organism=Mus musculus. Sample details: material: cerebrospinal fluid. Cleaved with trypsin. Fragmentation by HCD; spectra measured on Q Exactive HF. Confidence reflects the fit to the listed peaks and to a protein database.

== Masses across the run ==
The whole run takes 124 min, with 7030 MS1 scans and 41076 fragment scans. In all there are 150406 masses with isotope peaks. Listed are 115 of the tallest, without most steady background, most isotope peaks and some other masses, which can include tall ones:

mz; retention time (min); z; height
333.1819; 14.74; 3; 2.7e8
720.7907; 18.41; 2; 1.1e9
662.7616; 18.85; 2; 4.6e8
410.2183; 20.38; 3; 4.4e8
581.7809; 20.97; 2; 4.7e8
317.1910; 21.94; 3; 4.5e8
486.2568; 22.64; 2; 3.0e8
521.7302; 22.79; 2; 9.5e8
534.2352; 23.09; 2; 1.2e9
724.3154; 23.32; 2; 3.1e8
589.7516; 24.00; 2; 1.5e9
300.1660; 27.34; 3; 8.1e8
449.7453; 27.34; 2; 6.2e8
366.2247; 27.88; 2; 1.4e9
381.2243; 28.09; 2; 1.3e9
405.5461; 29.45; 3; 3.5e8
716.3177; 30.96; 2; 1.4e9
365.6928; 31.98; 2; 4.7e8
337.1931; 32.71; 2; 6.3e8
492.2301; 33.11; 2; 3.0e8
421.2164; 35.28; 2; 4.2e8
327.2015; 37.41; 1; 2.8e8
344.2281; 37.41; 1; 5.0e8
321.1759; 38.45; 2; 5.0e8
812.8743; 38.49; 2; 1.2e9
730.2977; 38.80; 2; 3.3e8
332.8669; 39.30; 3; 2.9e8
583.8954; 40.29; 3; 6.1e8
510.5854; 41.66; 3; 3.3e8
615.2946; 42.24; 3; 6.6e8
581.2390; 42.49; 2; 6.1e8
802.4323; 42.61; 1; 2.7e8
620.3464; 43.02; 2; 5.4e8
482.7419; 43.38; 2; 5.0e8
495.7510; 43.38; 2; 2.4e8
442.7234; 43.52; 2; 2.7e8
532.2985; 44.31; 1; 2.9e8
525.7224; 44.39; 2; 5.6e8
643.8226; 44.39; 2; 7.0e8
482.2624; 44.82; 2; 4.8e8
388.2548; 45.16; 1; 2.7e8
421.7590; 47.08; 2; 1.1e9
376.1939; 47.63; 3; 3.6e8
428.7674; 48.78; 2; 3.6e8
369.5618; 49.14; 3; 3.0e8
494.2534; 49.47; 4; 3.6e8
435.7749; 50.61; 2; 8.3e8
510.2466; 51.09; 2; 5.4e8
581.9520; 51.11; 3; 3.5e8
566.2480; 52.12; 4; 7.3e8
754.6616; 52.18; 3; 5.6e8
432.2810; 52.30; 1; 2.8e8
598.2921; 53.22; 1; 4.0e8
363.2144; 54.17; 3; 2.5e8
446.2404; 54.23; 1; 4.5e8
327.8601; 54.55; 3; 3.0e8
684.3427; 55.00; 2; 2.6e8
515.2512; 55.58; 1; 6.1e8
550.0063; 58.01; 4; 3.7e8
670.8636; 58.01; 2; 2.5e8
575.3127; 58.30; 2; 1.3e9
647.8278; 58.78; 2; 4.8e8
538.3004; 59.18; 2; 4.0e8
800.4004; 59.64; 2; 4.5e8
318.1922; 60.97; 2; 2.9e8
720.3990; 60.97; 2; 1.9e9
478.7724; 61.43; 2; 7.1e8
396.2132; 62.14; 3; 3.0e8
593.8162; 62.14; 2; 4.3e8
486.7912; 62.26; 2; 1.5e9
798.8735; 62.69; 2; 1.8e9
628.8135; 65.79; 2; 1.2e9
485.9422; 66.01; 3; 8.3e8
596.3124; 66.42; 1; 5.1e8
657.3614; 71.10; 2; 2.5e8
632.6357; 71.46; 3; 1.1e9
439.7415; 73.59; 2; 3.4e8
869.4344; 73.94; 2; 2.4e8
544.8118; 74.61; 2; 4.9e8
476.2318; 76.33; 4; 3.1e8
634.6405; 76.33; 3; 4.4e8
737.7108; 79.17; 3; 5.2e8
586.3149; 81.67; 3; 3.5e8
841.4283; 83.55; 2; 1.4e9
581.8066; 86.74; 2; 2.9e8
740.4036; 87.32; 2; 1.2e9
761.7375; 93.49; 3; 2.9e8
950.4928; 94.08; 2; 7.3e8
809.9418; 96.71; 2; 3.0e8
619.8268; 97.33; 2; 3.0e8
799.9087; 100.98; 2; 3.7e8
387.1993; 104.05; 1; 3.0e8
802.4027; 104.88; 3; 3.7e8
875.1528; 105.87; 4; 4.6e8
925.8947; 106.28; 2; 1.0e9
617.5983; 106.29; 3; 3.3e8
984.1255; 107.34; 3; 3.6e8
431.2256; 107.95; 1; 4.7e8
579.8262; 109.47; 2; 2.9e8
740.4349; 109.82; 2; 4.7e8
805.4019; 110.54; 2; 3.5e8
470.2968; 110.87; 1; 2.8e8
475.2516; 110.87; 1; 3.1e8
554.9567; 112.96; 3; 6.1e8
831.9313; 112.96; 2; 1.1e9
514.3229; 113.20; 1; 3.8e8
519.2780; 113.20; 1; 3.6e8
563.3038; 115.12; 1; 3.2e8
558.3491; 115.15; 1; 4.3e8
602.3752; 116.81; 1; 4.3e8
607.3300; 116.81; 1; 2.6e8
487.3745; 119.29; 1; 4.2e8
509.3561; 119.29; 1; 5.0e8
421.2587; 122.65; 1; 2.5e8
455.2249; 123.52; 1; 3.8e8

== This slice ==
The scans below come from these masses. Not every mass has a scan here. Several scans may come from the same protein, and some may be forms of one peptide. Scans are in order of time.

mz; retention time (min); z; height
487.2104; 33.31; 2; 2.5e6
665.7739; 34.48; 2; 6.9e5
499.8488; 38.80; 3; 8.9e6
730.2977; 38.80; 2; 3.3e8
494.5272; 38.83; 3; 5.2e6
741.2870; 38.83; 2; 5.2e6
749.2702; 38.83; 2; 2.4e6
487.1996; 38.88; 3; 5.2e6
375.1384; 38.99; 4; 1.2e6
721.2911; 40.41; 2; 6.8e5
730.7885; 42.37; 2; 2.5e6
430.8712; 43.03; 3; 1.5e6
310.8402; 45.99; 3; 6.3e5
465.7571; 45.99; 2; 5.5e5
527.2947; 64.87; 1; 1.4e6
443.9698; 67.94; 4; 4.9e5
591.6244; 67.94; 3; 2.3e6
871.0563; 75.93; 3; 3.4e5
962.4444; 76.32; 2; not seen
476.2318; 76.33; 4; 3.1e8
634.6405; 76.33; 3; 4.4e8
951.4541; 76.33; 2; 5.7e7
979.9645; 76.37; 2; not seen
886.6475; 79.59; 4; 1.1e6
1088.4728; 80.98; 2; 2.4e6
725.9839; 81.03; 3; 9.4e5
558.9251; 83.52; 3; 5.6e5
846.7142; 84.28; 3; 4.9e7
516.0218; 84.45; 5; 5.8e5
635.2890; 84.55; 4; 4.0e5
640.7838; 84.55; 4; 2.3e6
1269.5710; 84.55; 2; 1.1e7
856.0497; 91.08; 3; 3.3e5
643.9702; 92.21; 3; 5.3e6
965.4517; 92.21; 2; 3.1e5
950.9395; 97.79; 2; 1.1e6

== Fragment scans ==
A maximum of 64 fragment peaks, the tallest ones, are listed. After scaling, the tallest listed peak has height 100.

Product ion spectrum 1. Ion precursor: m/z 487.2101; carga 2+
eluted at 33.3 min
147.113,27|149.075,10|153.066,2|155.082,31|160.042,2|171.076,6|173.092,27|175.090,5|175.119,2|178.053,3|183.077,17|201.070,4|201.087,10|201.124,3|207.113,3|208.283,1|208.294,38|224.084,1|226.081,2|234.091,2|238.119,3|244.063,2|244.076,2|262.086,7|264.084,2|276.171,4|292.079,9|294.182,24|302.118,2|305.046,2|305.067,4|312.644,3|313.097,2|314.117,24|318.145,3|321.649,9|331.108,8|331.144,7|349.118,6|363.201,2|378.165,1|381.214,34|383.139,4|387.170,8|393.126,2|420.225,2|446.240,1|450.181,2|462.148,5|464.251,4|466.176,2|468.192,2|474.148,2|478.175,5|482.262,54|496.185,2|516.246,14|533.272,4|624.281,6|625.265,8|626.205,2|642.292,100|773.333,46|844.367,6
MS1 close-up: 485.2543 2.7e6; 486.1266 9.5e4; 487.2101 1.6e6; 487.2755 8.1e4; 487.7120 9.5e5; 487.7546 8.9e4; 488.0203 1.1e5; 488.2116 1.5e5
Match: EAMC[Carbamidomethyl]TSFK
Match confidence: 99%
Labelled peaks: y1 at 147.113, a2 at 173.092, b2-H2O at 183.077, b2 at 201.087, int C[Carbamidomethyl]T-CO at 234.091, int C[Carbamidomethyl]T-H2O at 244.076, int C[Carbamidomethyl]T at 262.086, int MC[Carbamidomethyl]-CO at 264.084, y2-H2O at 276.171, int MC[Carbamidomethyl] at 292.079, y2 at 294.182, y5-H2O++ at 312.644, b3-H2O at 314.117, y5++ at 321.649, int C[Carbamidomethyl]TS-H2O at 331.108, int C[Carbamidomethyl]TS at 349.118, y3-H2O at 363.201, y6-H2O++ at 378.165, y3 at 381.214, y6++ at 387.170, int MC[Carbamidomethyl]T at 393.126, y4-H2O at 464.251, b4-H2O at 474.148, y4 at 482.262, int C[Carbamidomethyl]TSF at 496.185, y5-H2O at 624.281, y5-NH3 at 625.265, y5 at 642.292, y6 at 773.333, y7 at 844.367

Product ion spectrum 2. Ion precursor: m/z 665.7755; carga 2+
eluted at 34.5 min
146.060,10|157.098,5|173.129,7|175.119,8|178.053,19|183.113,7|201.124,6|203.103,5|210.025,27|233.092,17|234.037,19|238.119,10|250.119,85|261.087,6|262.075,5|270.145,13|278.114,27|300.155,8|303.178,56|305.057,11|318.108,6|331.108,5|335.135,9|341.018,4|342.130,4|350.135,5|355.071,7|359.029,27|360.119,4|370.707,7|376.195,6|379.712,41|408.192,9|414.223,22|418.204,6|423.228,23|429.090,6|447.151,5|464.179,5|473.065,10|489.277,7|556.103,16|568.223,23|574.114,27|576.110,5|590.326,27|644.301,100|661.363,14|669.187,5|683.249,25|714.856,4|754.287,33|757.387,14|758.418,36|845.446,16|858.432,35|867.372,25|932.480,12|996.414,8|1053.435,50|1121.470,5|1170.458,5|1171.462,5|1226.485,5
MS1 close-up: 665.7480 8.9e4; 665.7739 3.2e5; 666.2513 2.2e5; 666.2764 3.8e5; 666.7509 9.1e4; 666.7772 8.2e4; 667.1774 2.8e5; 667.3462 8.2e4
Match: NYGELADC[Carbamidomethyl]C[Carbamidomethyl]TK
Match confidence: 99%
Labelled peaks: a2 at 250.119, b2-NH3 at 261.087, b2 at 278.114, int GEL at 300.155, b3-NH3 at 318.108, b3 at 335.135, y5++ at 342.130, int YGE at 350.135, y3 at 408.192, b4-NH3 at 447.151, b4 at 464.179, y4 at 568.223, y5 at 683.249, y6 at 754.287, y7 at 867.372, y8 at 996.414, y9 at 1053.435

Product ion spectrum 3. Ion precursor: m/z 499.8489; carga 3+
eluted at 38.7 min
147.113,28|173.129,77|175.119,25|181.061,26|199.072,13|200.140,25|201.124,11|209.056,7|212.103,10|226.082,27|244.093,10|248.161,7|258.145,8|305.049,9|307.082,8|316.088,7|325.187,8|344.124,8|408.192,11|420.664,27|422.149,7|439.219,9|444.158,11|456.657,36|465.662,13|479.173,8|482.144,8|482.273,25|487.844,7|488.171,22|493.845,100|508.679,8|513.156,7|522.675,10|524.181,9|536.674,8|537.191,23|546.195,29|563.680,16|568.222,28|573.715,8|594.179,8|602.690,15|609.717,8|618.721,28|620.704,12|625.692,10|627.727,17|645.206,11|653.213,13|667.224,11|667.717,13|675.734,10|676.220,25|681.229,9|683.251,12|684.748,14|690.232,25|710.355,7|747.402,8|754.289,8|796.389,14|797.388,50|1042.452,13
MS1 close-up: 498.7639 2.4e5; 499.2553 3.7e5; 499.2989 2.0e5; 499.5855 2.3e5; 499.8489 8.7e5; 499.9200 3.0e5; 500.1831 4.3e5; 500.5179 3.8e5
Relative to scan 2, the neutral mass is about 166.99 Da heavier. Shared peaks include that scan's y3, y4, y5 and y6.
Match: ENYGELADC[Carbamidomethyl]C[Carbamidomethyl]TK plus a calcium ion in place of two protons (+37.947 Da), site not determined
Match confidence: 90%
Labelled peaks: y1 at 147.113, b2-H2O at 226.082, b2 at 244.093, y2 at 248.161, y3 at 408.192, parent-H2O+++ at 493.845, y8-H2O++ at 508.679, y9-H2O++ at 537.191, y9++ at 546.195, y4 at 568.222, y10-H2O++ at 618.721, y10++ at 627.727, y5 at 683.251, y11++ at 684.748, y6 at 754.289

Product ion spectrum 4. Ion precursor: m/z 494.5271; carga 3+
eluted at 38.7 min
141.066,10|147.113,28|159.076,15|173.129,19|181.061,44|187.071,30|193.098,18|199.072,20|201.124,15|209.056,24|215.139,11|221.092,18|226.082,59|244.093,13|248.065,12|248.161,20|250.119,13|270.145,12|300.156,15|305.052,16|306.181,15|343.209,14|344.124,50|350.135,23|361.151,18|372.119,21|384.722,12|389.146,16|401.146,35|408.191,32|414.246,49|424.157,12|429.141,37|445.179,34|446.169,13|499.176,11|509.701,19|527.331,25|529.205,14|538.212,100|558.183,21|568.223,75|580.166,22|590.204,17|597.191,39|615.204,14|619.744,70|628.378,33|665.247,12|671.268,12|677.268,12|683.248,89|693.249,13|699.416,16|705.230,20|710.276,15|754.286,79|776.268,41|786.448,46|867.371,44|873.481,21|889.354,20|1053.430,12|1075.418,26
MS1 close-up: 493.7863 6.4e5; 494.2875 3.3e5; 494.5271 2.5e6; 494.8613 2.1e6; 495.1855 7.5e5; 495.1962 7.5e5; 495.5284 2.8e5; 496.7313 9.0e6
Compared with scan 3, the neutral mass is about 15.97 Da lighter. Shared peaks include that scan's b2, y1, y2, y3 and y4. Moved by the same mass, divided by the ion's charge: that scan's y9++ to 538.212, y10++ to 619.744.
Match: ENYGELADC[Carbamidomethyl]C[Carbamidomethyl]TK + a sodium ion in place of a proton (+21.982 Da) (site open)
Match confidence: 90%
Labelled peaks: y1 at 147.113, b2-H2O at 226.082, b2 at 244.093, y2 at 248.161, int GEL at 300.156, int YGE at 350.135, b3-H2O at 389.146, y3 at 408.191, y7++ at 445.179, b4-H2O at 446.169, y8++ at 509.701, y9-H2O++ at 529.205, y9++ at 538.212, y4 at 568.223, y10++ at 619.744, y5 at 705.230, y6 at 776.268, y7 at 889.354, y9 at 1075.418

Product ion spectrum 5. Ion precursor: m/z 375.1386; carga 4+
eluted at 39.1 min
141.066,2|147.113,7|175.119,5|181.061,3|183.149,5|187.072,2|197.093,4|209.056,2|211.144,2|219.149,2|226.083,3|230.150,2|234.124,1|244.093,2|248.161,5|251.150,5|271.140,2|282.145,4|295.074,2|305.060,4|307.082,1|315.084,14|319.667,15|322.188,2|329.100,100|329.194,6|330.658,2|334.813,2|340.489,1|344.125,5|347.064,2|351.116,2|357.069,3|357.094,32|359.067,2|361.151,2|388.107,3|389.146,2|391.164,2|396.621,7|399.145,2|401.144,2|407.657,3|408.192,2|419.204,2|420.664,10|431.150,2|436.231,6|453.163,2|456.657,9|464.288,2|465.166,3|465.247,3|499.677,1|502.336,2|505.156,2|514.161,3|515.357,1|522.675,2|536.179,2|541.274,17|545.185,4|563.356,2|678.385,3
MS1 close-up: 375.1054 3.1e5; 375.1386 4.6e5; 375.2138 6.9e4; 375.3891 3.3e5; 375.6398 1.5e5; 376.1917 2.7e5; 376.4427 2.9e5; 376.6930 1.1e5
Match: ENYGELADC[Carbamidomethyl]C[Carbamidomethyl]TK plus a calcium ion in place of two protons (+37.947 Da), site not determined
Match confidence: 40%
Labelled peaks: y1 at 147.113, b2-H2O at 226.083, y2-H2O at 230.150, b2 at 244.093, y2 at 248.161, y6-NH3++ at 388.107, b3-H2O at 389.146, y3-NH3 at 391.164, y6++ at 396.621, y3 at 408.192, y7++ at 453.163

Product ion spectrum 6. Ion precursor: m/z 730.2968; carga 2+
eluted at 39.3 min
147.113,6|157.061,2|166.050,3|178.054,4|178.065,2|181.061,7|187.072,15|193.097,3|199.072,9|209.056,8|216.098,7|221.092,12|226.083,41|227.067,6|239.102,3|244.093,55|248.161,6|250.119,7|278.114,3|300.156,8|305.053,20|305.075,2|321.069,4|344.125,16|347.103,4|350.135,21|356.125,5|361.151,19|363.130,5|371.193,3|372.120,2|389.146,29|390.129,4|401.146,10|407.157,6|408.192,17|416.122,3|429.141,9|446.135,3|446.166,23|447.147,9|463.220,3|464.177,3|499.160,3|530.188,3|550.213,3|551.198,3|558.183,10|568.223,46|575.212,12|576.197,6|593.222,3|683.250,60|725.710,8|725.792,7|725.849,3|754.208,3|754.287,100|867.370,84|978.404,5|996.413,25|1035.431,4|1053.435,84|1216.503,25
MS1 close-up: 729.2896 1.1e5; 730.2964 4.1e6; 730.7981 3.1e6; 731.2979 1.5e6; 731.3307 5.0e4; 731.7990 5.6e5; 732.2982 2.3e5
Relative to scan 4, the neutral mass is about 21.98 Da lighter. Shared peaks include that scan's b2, y1, y2, y3 and y4. Moved by the same mass: scan 4's y5 to 683.250, y6 to 754.287, y7 to 867.370, y9 to 1053.435.
Match: ENYGELADC[Carbamidomethyl]C[Carbamidomethyl]TK
Match confidence: 99%
Labelled peaks: y1 at 147.113, int GE at 187.072, int YG-CO at 193.097, a2 at 216.098, int YG at 221.092, b2-H2O at 226.083, b2-NH3 at 227.067, b2 at 244.093, y2 at 248.161, int NY-CO at 250.119, int NY at 278.114, int GEL at 300.156, int C[Carbamidomethyl]C[Carbamidomethyl] at 321.069, int ADC[Carbamidomethyl] at 347.103, int YGE at 350.135, int GELA at 371.193, b3-H2O at 389.146, b3-NH3 at 390.129, b3 at 407.157, y3 at 408.192, b4-H2O at 446.166, int YGEL at 463.220, b4 at 464.177, y4-H2O at 550.213, y4-NH3 at 551.198, y4 at 568.223, b5-H2O at 575.212, b5-NH3 at 576.197, b5 at 593.222, y5 at 683.250, y6 at 754.287, y7 at 867.370, y8-H2O at 978.404, y8 at 996.413, y9-H2O at 1035.431, y9 at 1053.435, y10 at 1216.503

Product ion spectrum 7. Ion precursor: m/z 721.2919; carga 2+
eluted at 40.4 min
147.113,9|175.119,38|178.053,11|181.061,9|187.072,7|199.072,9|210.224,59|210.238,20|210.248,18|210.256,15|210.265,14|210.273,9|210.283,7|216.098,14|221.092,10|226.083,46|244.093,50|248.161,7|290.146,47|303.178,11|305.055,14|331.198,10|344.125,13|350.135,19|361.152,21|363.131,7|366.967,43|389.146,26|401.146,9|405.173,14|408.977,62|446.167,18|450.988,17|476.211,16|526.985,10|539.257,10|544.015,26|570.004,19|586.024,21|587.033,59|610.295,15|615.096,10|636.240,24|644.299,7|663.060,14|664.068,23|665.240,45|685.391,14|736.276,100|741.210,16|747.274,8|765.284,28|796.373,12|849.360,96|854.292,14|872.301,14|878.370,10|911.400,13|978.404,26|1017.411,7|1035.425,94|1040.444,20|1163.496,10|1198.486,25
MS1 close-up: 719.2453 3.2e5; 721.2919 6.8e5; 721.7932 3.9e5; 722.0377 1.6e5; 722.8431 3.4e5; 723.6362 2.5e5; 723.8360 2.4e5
Compared with scan 6, this peptide measures about 18.01 Da lighter. Recurring here: scan 6's b2, y1 and y2. Moved by the same mass: that scan's y5 to 665.240, y6 to 736.276, y7 to 849.360, y8 to 978.404, y9 to 1035.425.
Match: ENYGELAD[Dehydrated]C[Carbamidomethyl]C[Carbamidomethyl]TK
Match confidence: 85%
Labelled peaks: y1 at 147.113, a2 at 216.098, b2-H2O at 226.083, b2 at 244.093, y2 at 248.161, int YGE at 350.135, b3-H2O at 389.146, b4-H2O at 446.167, y5 at 665.240, y6 at 736.276, y7 at 849.360, y8 at 978.404, y9-H2O at 1017.411, y9 at 1035.425, y10 at 1198.486

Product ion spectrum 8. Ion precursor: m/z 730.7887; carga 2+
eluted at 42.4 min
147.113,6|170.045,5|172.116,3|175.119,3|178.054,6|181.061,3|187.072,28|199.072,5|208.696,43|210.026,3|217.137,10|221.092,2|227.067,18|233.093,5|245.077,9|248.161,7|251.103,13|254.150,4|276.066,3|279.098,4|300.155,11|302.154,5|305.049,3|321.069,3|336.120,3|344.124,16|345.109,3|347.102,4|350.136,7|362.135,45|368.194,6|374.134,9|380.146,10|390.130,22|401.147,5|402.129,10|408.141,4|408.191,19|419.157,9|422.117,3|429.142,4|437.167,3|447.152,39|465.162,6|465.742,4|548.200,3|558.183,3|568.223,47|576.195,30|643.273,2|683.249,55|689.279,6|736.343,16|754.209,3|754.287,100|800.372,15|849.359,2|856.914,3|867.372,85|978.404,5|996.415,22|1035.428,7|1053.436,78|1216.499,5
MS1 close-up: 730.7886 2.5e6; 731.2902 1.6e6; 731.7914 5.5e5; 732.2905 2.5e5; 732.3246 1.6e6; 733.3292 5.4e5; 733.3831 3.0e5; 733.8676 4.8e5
Relative to scan 6, this peptide measures about 0.98 Da heavier. Shared peaks include scan 6's y3, y4, y5, y6, y7, y8, y9 and y10. Shifted by that mass: that scan's b2 to 245.077, b3 to 408.141, b4 to 465.162.
Match: EN[Deamidated]YGELADC[Carbamidomethyl]C[Carbamidomethyl]TK
Match confidence: 98%
Labelled peaks: y1 at 147.113, int GE at 187.072, int YG at 221.092, b2-H2O at 227.067, b2 at 245.077, y2 at 248.161, int N[Deamidated]Y-CO at 251.103, int DC[Carbamidomethyl] at 276.066, int N[Deamidated]Y at 279.098, int GEL at 300.155, int C[Carbamidomethyl]C[Carbamidomethyl] at 321.069, int N[Deamidated]YG at 336.120, int ADC[Carbamidomethyl] at 347.102, int YGE at 350.136, a3 at 380.146, b3-H2O at 390.130, b3 at 408.141, y3 at 408.191, int C[Carbamidomethyl]C[Carbamidomethyl]T at 422.117, a4 at 437.167, b4-H2O at 447.152, b4 at 465.162, y4 at 568.223, b5-H2O at 576.195, y5 at 683.249, b6-H2O at 689.279, y6 at 754.287, y7-H2O at 849.359, y7 at 867.372, y8-H2O at 978.404, y8 at 996.415, y9-H2O at 1035.428, y9 at 1053.436, y10 at 1216.499

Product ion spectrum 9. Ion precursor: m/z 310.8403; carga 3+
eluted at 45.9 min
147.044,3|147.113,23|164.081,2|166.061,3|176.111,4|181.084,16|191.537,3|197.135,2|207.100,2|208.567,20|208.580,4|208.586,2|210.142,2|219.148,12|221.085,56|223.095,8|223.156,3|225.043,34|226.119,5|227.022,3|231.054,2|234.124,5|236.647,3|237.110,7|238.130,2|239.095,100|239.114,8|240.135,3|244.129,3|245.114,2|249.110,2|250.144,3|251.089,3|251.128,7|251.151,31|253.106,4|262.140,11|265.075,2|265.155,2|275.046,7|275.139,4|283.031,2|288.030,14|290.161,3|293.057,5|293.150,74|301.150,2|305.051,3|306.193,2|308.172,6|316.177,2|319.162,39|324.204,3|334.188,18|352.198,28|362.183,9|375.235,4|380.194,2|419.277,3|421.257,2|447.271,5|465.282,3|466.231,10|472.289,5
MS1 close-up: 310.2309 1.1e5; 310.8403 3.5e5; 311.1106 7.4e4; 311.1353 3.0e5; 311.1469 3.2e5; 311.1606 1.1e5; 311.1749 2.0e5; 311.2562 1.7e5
Match: LHTLFGDK
Match confidence: 99%
Labelled peaks: y1 at 147.113, a2 at 223.156, y2-H2O at 244.129, y2-NH3 at 245.114, b2 at 251.151, y2 at 262.140, y5++ at 290.161, y3-H2O at 301.150, y3 at 319.162, a3 at 324.204, b3-H2O at 334.188, b3 at 352.198, b4-H2O at 447.271, b4 at 465.282, y4 at 466.231

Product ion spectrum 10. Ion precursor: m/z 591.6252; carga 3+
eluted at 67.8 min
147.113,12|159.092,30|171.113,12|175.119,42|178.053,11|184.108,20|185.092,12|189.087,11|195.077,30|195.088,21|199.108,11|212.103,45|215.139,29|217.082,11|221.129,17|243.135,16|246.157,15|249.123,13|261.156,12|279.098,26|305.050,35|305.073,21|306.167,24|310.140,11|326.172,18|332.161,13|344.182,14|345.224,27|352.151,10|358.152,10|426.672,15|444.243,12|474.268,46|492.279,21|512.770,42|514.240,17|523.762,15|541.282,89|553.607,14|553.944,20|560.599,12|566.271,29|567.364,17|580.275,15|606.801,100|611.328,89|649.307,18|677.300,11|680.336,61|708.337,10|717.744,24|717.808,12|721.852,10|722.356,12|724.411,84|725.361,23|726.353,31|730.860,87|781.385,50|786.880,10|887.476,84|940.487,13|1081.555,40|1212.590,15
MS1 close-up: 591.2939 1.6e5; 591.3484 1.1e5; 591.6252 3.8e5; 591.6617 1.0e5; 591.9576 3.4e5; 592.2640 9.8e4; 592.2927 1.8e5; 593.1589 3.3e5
Match: NPTTFMGHYLHEVAR
Match confidence: 99%
Labelled peaks: int VA at 171.113, y1 at 175.119, a2 at 184.108, b2-NH3 at 195.077, int GH at 195.088, int PT at 199.108, b2 at 212.103, int TF-CO at 221.129, y2 at 246.157, int TF at 249.123, y5++ at 306.167, y3 at 345.224, int GHY at 358.152, y7++ at 444.243, y4 at 474.268, y8++ at 512.770, y9++ at 541.282, y14+++ at 553.607, y14+++ iso1 at 553.944, y10++ at 606.801, y5 at 611.328, y11++ at 680.336, y12-H2O++ at 721.852, y12-H2O++ iso1 at 722.356, y6 at 724.411, y12++ at 730.860, y13++ at 781.385, y7 at 887.476, y9 at 1081.555, y10 at 1212.590

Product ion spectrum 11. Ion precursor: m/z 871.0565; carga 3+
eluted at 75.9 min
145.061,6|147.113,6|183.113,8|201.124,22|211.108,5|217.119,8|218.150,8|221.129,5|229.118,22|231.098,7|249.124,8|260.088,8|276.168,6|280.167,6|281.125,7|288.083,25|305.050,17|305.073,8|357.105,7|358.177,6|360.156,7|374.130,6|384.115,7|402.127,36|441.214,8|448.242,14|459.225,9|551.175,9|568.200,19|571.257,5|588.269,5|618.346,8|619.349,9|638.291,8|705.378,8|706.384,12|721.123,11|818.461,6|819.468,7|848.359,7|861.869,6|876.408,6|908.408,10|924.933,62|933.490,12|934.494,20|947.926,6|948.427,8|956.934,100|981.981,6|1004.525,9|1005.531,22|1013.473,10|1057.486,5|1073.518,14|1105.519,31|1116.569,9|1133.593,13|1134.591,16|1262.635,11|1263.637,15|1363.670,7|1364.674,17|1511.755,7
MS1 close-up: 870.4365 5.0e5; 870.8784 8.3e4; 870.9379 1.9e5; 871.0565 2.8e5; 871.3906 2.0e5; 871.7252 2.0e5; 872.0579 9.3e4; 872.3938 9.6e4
Match: [Carbamidomethyl]-DDNPSLPPFERPEAEAM[Oxidation]C[Carbamidomethyl]TSFK
Match confidence: 30%
Labelled peaks: a1 at 145.061, y1 at 147.113, a2 at 260.088, b2 at 288.083, a3 at 374.130, b3-H2O at 384.115, b3 at 402.127, b5-H2O at 568.200, y15-CH4SO++ at 876.408, y15++ at 908.408, y16-CH4SO++ at 924.933, y16-H2O++ at 947.926, y16-NH3++ at 948.427, y16++ at 956.934, y17++ at 1013.473, y19-CH4SO++ at 1073.518, y19++ at 1105.519

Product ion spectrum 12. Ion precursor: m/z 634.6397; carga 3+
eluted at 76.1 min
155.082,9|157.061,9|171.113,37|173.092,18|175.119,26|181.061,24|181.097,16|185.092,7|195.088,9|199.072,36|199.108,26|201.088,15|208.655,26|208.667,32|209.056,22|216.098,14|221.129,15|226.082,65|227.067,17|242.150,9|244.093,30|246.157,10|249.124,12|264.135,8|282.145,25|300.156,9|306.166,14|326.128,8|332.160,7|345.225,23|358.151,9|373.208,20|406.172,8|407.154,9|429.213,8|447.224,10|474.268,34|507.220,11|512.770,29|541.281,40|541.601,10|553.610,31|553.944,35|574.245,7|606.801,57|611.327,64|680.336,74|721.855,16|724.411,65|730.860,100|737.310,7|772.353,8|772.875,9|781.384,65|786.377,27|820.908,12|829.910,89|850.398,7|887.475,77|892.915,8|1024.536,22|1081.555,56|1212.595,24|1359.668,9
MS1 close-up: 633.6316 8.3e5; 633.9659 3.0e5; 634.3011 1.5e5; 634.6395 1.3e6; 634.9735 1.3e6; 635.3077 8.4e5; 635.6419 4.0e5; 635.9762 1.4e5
Compared with scan 10, the neutral mass is about 129.04 Da heavier. Shared peaks include that scan's y9, y9++, y10, y10++, y11++, y12++, y13++ and y14+++.
Match: ENPTTFMGHYLHEVAR
Match confidence: 99%
Labelled peaks: int VA at 171.113, y1 at 175.119, int PT-H2O at 181.097, int GH at 195.088, int PT at 199.108, a2 at 216.098, int TF-CO at 221.129, b2-H2O at 226.082, b2-NH3 at 227.067, b2 at 244.093, y2 at 246.157, int TF at 249.124, int PTT-H2O at 282.145, int PTT at 300.156, y5++ at 306.166, int MGH at 326.128, y3 at 345.225, int GHY at 358.151, int PTTF at 447.224, y4 at 474.268, y8++ at 512.770, y9++ at 541.281, y14+++ at 553.610, y14+++ iso1 at 553.944, y10++ at 606.801, y5 at 611.327, y11++ at 680.336, y12-H2O++ at 721.855, y6 at 724.411, y12++ at 730.860, y13-NH3++ at 772.875, y13++ at 781.384, y14-H2O++ at 820.908, y14++ at 829.910, y7 at 887.475, y8 at 1024.536, y9 at 1081.555, y10 at 1212.595, y11 at 1359.668

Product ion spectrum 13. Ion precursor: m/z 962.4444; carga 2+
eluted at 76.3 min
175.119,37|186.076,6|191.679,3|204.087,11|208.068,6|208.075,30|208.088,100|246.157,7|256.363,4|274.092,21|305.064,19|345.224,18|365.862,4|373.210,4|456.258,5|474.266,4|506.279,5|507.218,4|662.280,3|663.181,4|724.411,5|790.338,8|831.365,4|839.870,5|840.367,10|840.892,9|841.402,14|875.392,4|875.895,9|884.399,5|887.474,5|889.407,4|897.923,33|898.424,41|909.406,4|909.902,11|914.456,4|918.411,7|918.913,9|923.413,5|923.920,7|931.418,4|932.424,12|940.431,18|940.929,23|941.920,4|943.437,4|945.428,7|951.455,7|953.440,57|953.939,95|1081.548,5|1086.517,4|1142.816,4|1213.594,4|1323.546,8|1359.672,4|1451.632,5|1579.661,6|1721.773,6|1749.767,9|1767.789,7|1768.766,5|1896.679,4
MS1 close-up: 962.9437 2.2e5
Match: no confident match

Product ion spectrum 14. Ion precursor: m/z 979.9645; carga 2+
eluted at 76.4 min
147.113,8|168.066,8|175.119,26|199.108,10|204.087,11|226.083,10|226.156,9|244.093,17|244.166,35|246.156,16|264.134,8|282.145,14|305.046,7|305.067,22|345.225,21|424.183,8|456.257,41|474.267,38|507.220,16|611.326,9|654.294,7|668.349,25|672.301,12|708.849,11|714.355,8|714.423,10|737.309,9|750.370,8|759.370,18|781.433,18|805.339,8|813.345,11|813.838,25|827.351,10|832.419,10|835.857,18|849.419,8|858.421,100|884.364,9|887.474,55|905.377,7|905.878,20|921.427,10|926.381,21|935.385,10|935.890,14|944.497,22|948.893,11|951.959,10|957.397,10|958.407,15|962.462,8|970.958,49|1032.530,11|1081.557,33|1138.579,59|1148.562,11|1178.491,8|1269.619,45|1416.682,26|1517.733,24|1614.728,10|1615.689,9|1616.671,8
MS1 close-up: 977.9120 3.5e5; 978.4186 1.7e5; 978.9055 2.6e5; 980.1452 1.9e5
Compared with scan 12, the neutral mass is about 57.02 Da heavier. The peaks in common include scan 12's b2, y1, y2, y3 and y4. Moved by the same mass: that scan's y5 to 668.349, y6 to 781.433, y7 to 944.497, y8 to 1081.557, y9 to 1138.579.
Match: ENPTTFMGHYLH[Carbamidomethyl]EVAR
Match confidence: 75%
Labelled peaks: y1 at 175.119, int PT at 199.108, b2-H2O at 226.083, b2 at 244.093, y2 at 246.156, y3 at 345.225, b4-H2O at 424.183, y4-H2O at 456.257, y4 at 474.267, y5 at 668.349, b6-H2O at 672.301, y11++ at 708.849, y12-H2O++ at 750.370, y12++ at 759.370, y6 at 781.433, y14-H2O++ at 849.419, y14++ at 858.421, y7 at 944.497, parent-H2O++ at 970.958, y8 at 1081.557, y9 at 1138.579, b10 at 1178.491, y10 at 1269.619, y11 at 1416.682, y12 at 1517.733

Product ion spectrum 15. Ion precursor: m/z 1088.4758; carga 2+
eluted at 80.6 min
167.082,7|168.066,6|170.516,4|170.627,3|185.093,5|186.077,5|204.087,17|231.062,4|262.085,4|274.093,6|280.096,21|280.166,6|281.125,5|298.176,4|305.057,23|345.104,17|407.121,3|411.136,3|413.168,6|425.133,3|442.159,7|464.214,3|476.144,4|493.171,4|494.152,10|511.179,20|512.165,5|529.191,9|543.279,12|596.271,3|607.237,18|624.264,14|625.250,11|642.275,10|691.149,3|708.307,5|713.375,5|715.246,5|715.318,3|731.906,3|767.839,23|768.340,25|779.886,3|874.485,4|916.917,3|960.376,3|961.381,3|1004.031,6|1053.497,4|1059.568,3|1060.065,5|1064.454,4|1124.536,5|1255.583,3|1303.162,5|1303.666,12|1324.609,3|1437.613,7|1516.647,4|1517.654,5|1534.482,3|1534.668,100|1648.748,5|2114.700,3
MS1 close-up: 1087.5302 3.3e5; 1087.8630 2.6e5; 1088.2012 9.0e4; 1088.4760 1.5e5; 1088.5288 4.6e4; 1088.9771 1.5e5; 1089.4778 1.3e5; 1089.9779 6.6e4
Match: DDNPSLPPFERPEAEAMC[Carbamidomethyl]T
Match confidence: 99%
Labelled peaks: int PS-H2O at 167.082, int PS at 185.093, b2 at 231.062, y2-H2O at 262.085, y2 at 280.096, int PSL-H2O at 280.166, int PSL at 298.176, b3 at 345.104, y3 at 411.136, b4-NH3 at 425.133, b4 at 442.159, b5-H2O at 511.179, b5-NH3 at 512.165, b5 at 529.191, b6-H2O at 624.264, b6-NH3 at 625.250, b6 at 642.275, y13++ at 767.839, y13++ iso1 at 768.340, y9 at 1064.454, y12 at 1437.613, y13-H2O at 1516.647, y13-NH3 at 1517.654, y13 at 1534.668

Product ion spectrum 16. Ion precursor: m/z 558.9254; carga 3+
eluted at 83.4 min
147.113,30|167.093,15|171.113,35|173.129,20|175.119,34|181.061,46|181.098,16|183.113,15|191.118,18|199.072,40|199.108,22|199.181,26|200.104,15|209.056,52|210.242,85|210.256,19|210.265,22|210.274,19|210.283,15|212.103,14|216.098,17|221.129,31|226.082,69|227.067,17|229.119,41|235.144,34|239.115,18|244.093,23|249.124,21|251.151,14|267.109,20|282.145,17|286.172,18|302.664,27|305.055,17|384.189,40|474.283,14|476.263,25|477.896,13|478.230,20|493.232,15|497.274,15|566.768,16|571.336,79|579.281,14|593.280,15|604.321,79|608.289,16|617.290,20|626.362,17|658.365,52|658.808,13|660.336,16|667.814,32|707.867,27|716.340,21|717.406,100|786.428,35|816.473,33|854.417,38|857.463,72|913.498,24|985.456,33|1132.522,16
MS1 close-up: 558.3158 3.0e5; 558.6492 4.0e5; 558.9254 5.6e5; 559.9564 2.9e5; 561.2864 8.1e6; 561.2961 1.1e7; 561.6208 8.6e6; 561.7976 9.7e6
Compared with scan 12, this peptide measures about 227.14 Da lighter. Shared peaks include that scan's b2. Shifted by that mass: that scan's y5 to 384.189 (y3 here), y6 to 497.274 (y4 here), y7 to 660.336 (y5 here), y9 to 854.417 (y7 here), y10 to 985.456 (y8 here).
Match: ENPTTFMGHYLHEV
Match confidence: 99%
Labelled peaks: a2 at 216.098, b2-H2O at 226.082, b2-NH3 at 227.067, y2-H2O at 229.119, b2 at 244.093, y3 at 384.189, y12+++ at 477.896, y12+++ iso1 at 478.230, y8++ at 493.232, y4 at 497.274, y9++ at 566.768, y10-H2O++ at 608.289, y10++ at 617.290, y11-H2O++ at 658.808, y5 at 660.336, y11++ at 667.814, y12++ at 716.340, y7 at 854.417, y8 at 985.456, y9 at 1132.522

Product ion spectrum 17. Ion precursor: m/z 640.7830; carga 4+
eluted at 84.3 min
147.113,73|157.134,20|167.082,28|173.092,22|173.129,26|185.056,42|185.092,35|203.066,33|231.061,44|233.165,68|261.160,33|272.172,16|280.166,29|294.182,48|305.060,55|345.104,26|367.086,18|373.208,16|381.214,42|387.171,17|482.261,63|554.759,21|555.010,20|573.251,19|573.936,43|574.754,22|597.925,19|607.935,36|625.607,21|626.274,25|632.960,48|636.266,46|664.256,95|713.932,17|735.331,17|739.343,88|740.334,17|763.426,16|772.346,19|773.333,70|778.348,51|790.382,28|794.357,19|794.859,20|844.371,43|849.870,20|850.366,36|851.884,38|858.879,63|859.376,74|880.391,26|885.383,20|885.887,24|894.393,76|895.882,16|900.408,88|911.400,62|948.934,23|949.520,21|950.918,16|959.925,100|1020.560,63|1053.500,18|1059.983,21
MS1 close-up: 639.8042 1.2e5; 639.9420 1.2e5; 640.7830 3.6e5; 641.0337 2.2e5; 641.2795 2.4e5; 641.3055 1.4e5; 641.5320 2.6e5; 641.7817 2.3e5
Match: none found

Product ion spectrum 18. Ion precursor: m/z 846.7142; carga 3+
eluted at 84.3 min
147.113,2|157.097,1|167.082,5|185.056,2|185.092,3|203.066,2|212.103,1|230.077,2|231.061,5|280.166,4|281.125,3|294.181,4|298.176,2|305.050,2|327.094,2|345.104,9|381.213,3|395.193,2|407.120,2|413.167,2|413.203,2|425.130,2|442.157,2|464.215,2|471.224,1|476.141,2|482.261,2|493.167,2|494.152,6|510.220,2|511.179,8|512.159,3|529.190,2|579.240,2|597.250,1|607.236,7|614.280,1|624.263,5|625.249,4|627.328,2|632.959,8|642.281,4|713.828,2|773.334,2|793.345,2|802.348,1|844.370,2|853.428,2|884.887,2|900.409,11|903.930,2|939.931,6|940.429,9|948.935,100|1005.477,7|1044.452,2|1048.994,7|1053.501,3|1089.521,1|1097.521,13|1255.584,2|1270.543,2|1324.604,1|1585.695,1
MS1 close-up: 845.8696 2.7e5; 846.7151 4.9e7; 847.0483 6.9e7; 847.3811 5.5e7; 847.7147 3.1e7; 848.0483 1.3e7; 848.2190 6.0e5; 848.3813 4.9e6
Relative to scan 15, this peptide measures about 362.18 Da heavier. Recurring here: that scan's b2, b3, b4 and b5. Shifted by that mass: that scan's y3 to 773.334 (y6 here).
Match: DDNPSLPPFERPEAEAMC[Carbamidomethyl]TSFK
Match confidence: 99%
Labelled peaks: y1 at 147.113, int PS-CO at 157.097, int PS-H2O at 167.082, int PS at 185.092, a2 at 203.066, int NP at 212.103, int DN at 230.077, b2 at 231.061, int PSL-H2O at 280.166, y2 at 294.181, int PSL at 298.176, b3-H2O at 327.094, b3 at 345.104, y3 at 381.213, b4-NH3 at 425.130, b4 at 442.157, int PPFE at 471.224, y4 at 482.261, b5-H2O at 511.179, b5-NH3 at 512.159, b5 at 529.190, b6-H2O at 624.263, b6-NH3 at 625.249, int PPFER at 627.328, y12++ at 713.828, y6 at 773.334, y7 at 844.370, y15++ at 900.409, b17++ at 948.935, y17++ at 1005.477, y9 at 1044.452, y18++ at 1048.994, y19++ at 1097.521, y11 at 1270.543

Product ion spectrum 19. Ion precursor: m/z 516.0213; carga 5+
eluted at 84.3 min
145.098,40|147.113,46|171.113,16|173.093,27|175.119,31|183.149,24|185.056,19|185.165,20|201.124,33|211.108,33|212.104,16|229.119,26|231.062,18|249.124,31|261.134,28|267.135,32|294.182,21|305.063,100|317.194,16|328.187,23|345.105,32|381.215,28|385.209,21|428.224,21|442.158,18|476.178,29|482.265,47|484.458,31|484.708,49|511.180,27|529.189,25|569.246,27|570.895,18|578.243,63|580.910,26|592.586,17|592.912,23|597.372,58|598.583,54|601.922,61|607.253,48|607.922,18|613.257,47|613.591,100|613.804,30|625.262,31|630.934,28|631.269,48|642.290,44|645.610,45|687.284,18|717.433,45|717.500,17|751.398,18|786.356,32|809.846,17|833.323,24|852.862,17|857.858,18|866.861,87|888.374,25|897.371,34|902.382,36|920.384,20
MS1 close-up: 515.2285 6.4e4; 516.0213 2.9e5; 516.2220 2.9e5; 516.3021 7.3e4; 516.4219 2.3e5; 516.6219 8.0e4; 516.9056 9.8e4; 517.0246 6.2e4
Against scan 18, this peptide measures about 37.95 Da heavier. Recurring here: scan 18's b2, b3, b4, b5, y1, y2, y3 and y4.
Match: DDNPSLPPFERPEAEAMC[Carbamidomethyl]TSFK plus a calcium ion in place of two protons (+37.947 Da), site not determined
Match confidence: 90%
Labelled peaks: y1 at 147.113, b2 at 231.062, y2 at 294.182, b3 at 345.105, y3 at 381.215, b4 at 442.158, y4 at 482.265, b5-H2O at 511.180, b5 at 529.189, y10-H2O++ at 578.243, y14+++ at 580.910, y15+++ at 613.257, y15+++ iso1 at 613.591, y5-NH3 at 625.262, y5 at 642.290, y16+++ at 645.610, b15-H2O++ at 857.858, b15++ at 866.861, b16++ at 902.382

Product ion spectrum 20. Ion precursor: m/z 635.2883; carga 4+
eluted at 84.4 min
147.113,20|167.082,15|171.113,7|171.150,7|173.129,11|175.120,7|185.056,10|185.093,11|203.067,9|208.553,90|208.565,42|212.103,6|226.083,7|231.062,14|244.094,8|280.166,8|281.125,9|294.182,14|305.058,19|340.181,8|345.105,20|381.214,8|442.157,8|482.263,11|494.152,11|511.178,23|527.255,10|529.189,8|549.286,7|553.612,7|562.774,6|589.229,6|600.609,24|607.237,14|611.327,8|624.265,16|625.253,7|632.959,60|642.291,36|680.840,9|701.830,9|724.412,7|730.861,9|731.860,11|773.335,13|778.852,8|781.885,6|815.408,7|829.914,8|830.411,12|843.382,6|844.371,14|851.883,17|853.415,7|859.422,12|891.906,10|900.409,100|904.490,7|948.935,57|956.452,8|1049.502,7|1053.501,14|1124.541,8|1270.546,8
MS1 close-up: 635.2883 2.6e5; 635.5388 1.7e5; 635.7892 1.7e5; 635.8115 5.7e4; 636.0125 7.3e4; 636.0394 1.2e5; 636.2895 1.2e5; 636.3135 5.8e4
The same neutral mass as scan 18, at another charge and at about the same time. Recurring here: scan 18's y1, y2, y3, y4, y6, y7, y11 and y15++.
Match: DDNPSLPPFERPEAEAMC[Carbamidomethyl]TSFK
Match confidence: 99%
Labelled peaks: y1 at 147.113, int PS-H2O at 167.082, int PS at 185.093, a2 at 203.067, int NP at 212.103, b2 at 231.062, y2 at 294.182, b3 at 345.105, y3 at 381.214, b4 at 442.157, y4 at 482.263, b5-H2O at 511.178, b5 at 529.189, y15+++ at 600.609, b6-H2O at 624.265, b6-NH3 at 625.253, y16+++ at 632.959, y5 at 642.291, y6 at 773.335, y7 at 844.371, y14++ at 851.883, y15++ at 900.409, b17++ at 948.935, y11 at 1270.546

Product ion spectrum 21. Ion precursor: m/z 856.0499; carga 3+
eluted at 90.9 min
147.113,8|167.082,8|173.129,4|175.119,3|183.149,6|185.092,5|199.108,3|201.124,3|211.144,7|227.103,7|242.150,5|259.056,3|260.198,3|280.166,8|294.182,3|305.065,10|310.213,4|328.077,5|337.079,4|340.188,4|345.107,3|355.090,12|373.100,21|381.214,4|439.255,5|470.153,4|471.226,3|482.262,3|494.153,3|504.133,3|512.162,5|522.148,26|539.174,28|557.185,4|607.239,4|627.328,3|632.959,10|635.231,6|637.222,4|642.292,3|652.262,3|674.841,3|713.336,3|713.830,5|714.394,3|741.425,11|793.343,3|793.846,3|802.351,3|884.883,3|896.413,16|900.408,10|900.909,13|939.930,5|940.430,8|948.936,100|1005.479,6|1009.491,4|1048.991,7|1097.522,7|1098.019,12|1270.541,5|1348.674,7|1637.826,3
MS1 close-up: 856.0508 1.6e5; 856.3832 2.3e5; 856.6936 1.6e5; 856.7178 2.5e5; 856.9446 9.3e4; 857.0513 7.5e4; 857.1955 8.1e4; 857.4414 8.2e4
Against scan 20, the neutral mass is about 28.00 Da heavier. Recurring here: that scan's y1, y2, y3, y4, y5, y11 and y15++. Moved by the same mass: that scan's b3 to 373.100, b4 to 470.153, b5 to 557.185.
Match: [Formyl]-DDNPSLPPFERPEAEAMC[Carbamidomethyl]TSFK
Match confidence: 85%
Labelled peaks: y1 at 147.113, int PS-H2O at 167.082, int SL-CO at 173.129, int LP-CO at 183.149, int PS at 185.092, int PE-CO at 199.108, int SL at 201.124, int LP at 211.144, int PE at 227.103, b2 at 259.056, y2 at 294.182, a3 at 345.107, b3-H2O at 355.090, b3 at 373.100, y3 at 381.214, b4 at 470.153, int PPFE at 471.226, y4 at 482.262, b5-H2O at 539.174, b5 at 557.185, int PPFER at 627.328, y5 at 642.292, b6-H2O at 652.262, y12++ at 713.830, y15++ at 900.408, y15++ iso1 at 900.909, y16-H2O++ at 939.930, y16-NH3++ at 940.430, y16++ at 948.936, y17++ at 1005.479, y18++ at 1048.991, y19++ at 1097.522, y19++ iso1 at 1098.019, y11 at 1270.541

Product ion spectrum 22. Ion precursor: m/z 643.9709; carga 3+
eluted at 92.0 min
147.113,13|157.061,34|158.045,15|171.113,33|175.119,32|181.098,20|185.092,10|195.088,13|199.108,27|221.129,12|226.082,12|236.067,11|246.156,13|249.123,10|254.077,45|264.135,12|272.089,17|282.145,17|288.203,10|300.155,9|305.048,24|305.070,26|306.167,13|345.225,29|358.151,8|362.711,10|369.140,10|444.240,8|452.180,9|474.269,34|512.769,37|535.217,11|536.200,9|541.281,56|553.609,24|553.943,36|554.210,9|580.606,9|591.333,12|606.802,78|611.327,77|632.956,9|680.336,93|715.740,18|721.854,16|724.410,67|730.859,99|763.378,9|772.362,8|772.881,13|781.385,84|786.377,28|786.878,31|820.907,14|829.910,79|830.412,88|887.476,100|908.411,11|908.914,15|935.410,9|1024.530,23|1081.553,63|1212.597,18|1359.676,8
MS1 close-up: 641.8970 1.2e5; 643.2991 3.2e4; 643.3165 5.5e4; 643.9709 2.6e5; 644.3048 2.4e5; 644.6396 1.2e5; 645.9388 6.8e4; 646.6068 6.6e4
Against scan 12, the neutral mass is about 27.99 Da heavier. The peaks in common include that scan's y10, y10++, y11, y11++, y12++, y13++, y14++ and y14+++. Shifted by that mass: that scan's b2 to 272.089.
Match: [Formyl]-ENPTTFMGHYLHEVAR
Match confidence: 85%
Labelled peaks: b1 at 158.045, int VA at 171.113, y1 at 175.119, int PT-H2O at 181.098, int GH at 195.088, int PT at 199.108, int TF-CO at 221.129, y2 at 246.156, int TF at 249.123, b2-H2O at 254.077, b2 at 272.089, int PTT-H2O at 282.145, int PTT at 300.155, y5++ at 306.167, y3 at 345.225, int GHY at 358.151, y6++ at 362.711, b3 at 369.140, y7++ at 444.240, b4-H2O at 452.180, y4 at 474.269, y8++ at 512.769, y9++ at 541.281, y14+++ at 553.609, y14+++ iso1 at 553.943, b5-NH3 at 554.210, y10++ at 606.802, y5 at 611.327, y11++ at 680.336, y12-H2O++ at 721.854, y6 at 724.410, y12++ at 730.859, y13++ at 781.385, y14-H2O++ at 820.907, y14++ at 829.910, y14++ iso1 at 830.412, y7 at 887.476, y8 at 1024.530, y9 at 1081.553, y10 at 1212.597, y11 at 1359.676

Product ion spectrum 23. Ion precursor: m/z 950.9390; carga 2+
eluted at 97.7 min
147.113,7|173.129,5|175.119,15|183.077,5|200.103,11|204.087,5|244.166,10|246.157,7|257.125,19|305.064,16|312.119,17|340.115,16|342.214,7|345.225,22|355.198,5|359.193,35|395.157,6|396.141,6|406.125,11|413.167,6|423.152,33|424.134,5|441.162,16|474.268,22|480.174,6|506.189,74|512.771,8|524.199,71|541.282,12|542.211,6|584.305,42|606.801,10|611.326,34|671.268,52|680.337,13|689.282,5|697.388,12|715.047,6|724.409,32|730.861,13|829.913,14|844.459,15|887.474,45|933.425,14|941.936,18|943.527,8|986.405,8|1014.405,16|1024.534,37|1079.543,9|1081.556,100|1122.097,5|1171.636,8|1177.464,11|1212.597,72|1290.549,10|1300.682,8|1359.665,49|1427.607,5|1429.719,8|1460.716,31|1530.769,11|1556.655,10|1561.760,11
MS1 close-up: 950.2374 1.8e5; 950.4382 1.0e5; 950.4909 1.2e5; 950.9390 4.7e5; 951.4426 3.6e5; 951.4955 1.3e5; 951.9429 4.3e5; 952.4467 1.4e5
Relative to scan 12, the neutral mass is about 1.03 Da lighter. Recurring here: scan 12's y8++, y9, y9++, y10, y10++, y11, y11++ and y12++.
Match: EN[Ammonia-loss]P[Oxidation]TTFMGHYLHEVAR
Match confidence: 75%
Labelled peaks: y1 at 175.119, y2 at 246.157, a3 at 312.119, b3 at 340.115, y3 at 345.225, a4 at 413.167, b4-H2O at 423.152, b4-NH3 at 424.134, b4 at 441.162, y4 at 474.268, y8++ at 512.771, b5-H2O at 524.199, y9++ at 541.282, b5 at 542.211, y10++ at 606.801, y5 at 611.326, b6-H2O at 671.268, y11++ at 680.337, b6 at 689.282, y6 at 724.409, y12++ at 730.861, y7 at 887.474, parent-H2O++ at 941.936, a9 at 986.405, b9 at 1014.405, y8 at 1024.534, y9 at 1081.556, b10 at 1177.464, y10 at 1212.597, b11 at 1290.549, y11 at 1359.665, b12 at 1427.607, y12 at 1460.716, b13 at 1556.655, y13 at 1561.760

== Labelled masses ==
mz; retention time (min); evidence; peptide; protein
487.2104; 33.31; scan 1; EAMC[Carbamidomethyl]TSFK; Alb
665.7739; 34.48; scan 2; NYGELADC[Carbamidomethyl]C[Carbamidomethyl]TK; Alb
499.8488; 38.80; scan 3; ENYGELADC[Carbamidomethyl]C[Carbamidomethyl]TK plus a calcium ion in place of two protons (+37.947 Da), site not determined; Alb
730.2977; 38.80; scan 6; ENYGELADC[Carbamidomethyl]C[Carbamidomethyl]TK; Alb
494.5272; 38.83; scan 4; ENYGELADC[Carbamidomethyl]C[Carbamidomethyl]TK, carrying a sodium ion in place of a proton (+21.982 Da) at an undetermined site; Alb
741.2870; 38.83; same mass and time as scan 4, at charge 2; ENYGELADC[Carbamidomethyl]C[Carbamidomethyl]TK plus a sodium ion in place of a proton (+21.982 Da), site not determined; Alb
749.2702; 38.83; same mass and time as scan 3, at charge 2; ENYGELADC[Carbamidomethyl]C[Carbamidomethyl]TK with a calcium ion in place of two protons (+37.947 Da) (unlocalised); Alb
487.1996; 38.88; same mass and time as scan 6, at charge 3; ENYGELADC[Carbamidomethyl]C[Carbamidomethyl]TK; Alb
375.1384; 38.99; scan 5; ENYGELADC[Carbamidomethyl]C[Carbamidomethyl]TK with a calcium ion in place of two protons (+37.947 Da) (unlocalised) (only a guess); Alb, if the peptide is right
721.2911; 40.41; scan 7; ENYGELAD[Dehydrated]C[Carbamidomethyl]C[Carbamidomethyl]TK; Alb
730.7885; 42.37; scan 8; EN[Deamidated]YGELADC[Carbamidomethyl]C[Carbamidomethyl]TK; Alb
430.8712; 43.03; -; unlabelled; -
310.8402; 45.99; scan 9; LHTLFGDK; Alb
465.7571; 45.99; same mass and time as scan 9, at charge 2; LHTLFGDK; Alb
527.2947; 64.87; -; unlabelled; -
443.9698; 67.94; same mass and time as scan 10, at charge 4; NPTTFMGHYLHEVAR; Alb
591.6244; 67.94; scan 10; NPTTFMGHYLHEVAR; Alb
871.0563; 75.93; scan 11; [Carbamidomethyl]-DDNPSLPPFERPEAEAM[Oxidation]C[Carbamidomethyl]TSFK (only a guess); Alb, if the peptide is right
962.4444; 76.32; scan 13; unlabelled; -
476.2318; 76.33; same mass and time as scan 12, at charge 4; ENPTTFMGHYLHEVAR; Alb
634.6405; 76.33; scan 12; ENPTTFMGHYLHEVAR; Alb
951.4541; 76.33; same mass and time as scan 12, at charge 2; ENPTTFMGHYLHEVAR; Alb
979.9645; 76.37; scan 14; ENPTTFMGHYLH[Carbamidomethyl]EVAR (uncertain); Alb, if the peptide is right
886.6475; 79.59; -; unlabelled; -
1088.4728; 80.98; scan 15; DDNPSLPPFERPEAEAMC[Carbamidomethyl]T; Alb
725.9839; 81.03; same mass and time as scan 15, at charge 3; DDNPSLPPFERPEAEAMC[Carbamidomethyl]T; Alb
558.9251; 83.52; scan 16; ENPTTFMGHYLHEV; Alb
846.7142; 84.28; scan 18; DDNPSLPPFERPEAEAMC[Carbamidomethyl]TSFK; Alb
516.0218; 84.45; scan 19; DDNPSLPPFERPEAEAMC[Carbamidomethyl]TSFK with a calcium ion in place of two protons (+37.947 Da) (unlocalised); Alb
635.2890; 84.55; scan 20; DDNPSLPPFERPEAEAMC[Carbamidomethyl]TSFK; Alb
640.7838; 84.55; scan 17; unlabelled; -
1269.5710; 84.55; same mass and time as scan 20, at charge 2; DDNPSLPPFERPEAEAMC[Carbamidomethyl]TSFK; Alb
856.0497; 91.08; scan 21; [Formyl]-DDNPSLPPFERPEAEAMC[Carbamidomethyl]TSFK; Alb
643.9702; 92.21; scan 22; [Formyl]-ENPTTFMGHYLHEVAR; Alb
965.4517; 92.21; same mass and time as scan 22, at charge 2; [Formyl]-ENPTTFMGHYLHEVAR; Alb
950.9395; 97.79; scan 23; EN[Ammonia-loss]P[Oxidation]TTFMGHYLHEVAR (uncertain); Alb, if the peptide is right

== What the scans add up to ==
- Scans 1, 2, 3, 4, 6, 7, 8, 9, 10, 12, 15, 16, 18, 19, 20, 21 and 22: 9 peptides of Albumin (Alb, P07724). These scans cover residues 90-97, 106-117 and 131-168 of its 608 residues. Scans 5, 11, 14 and 23 may belong here too.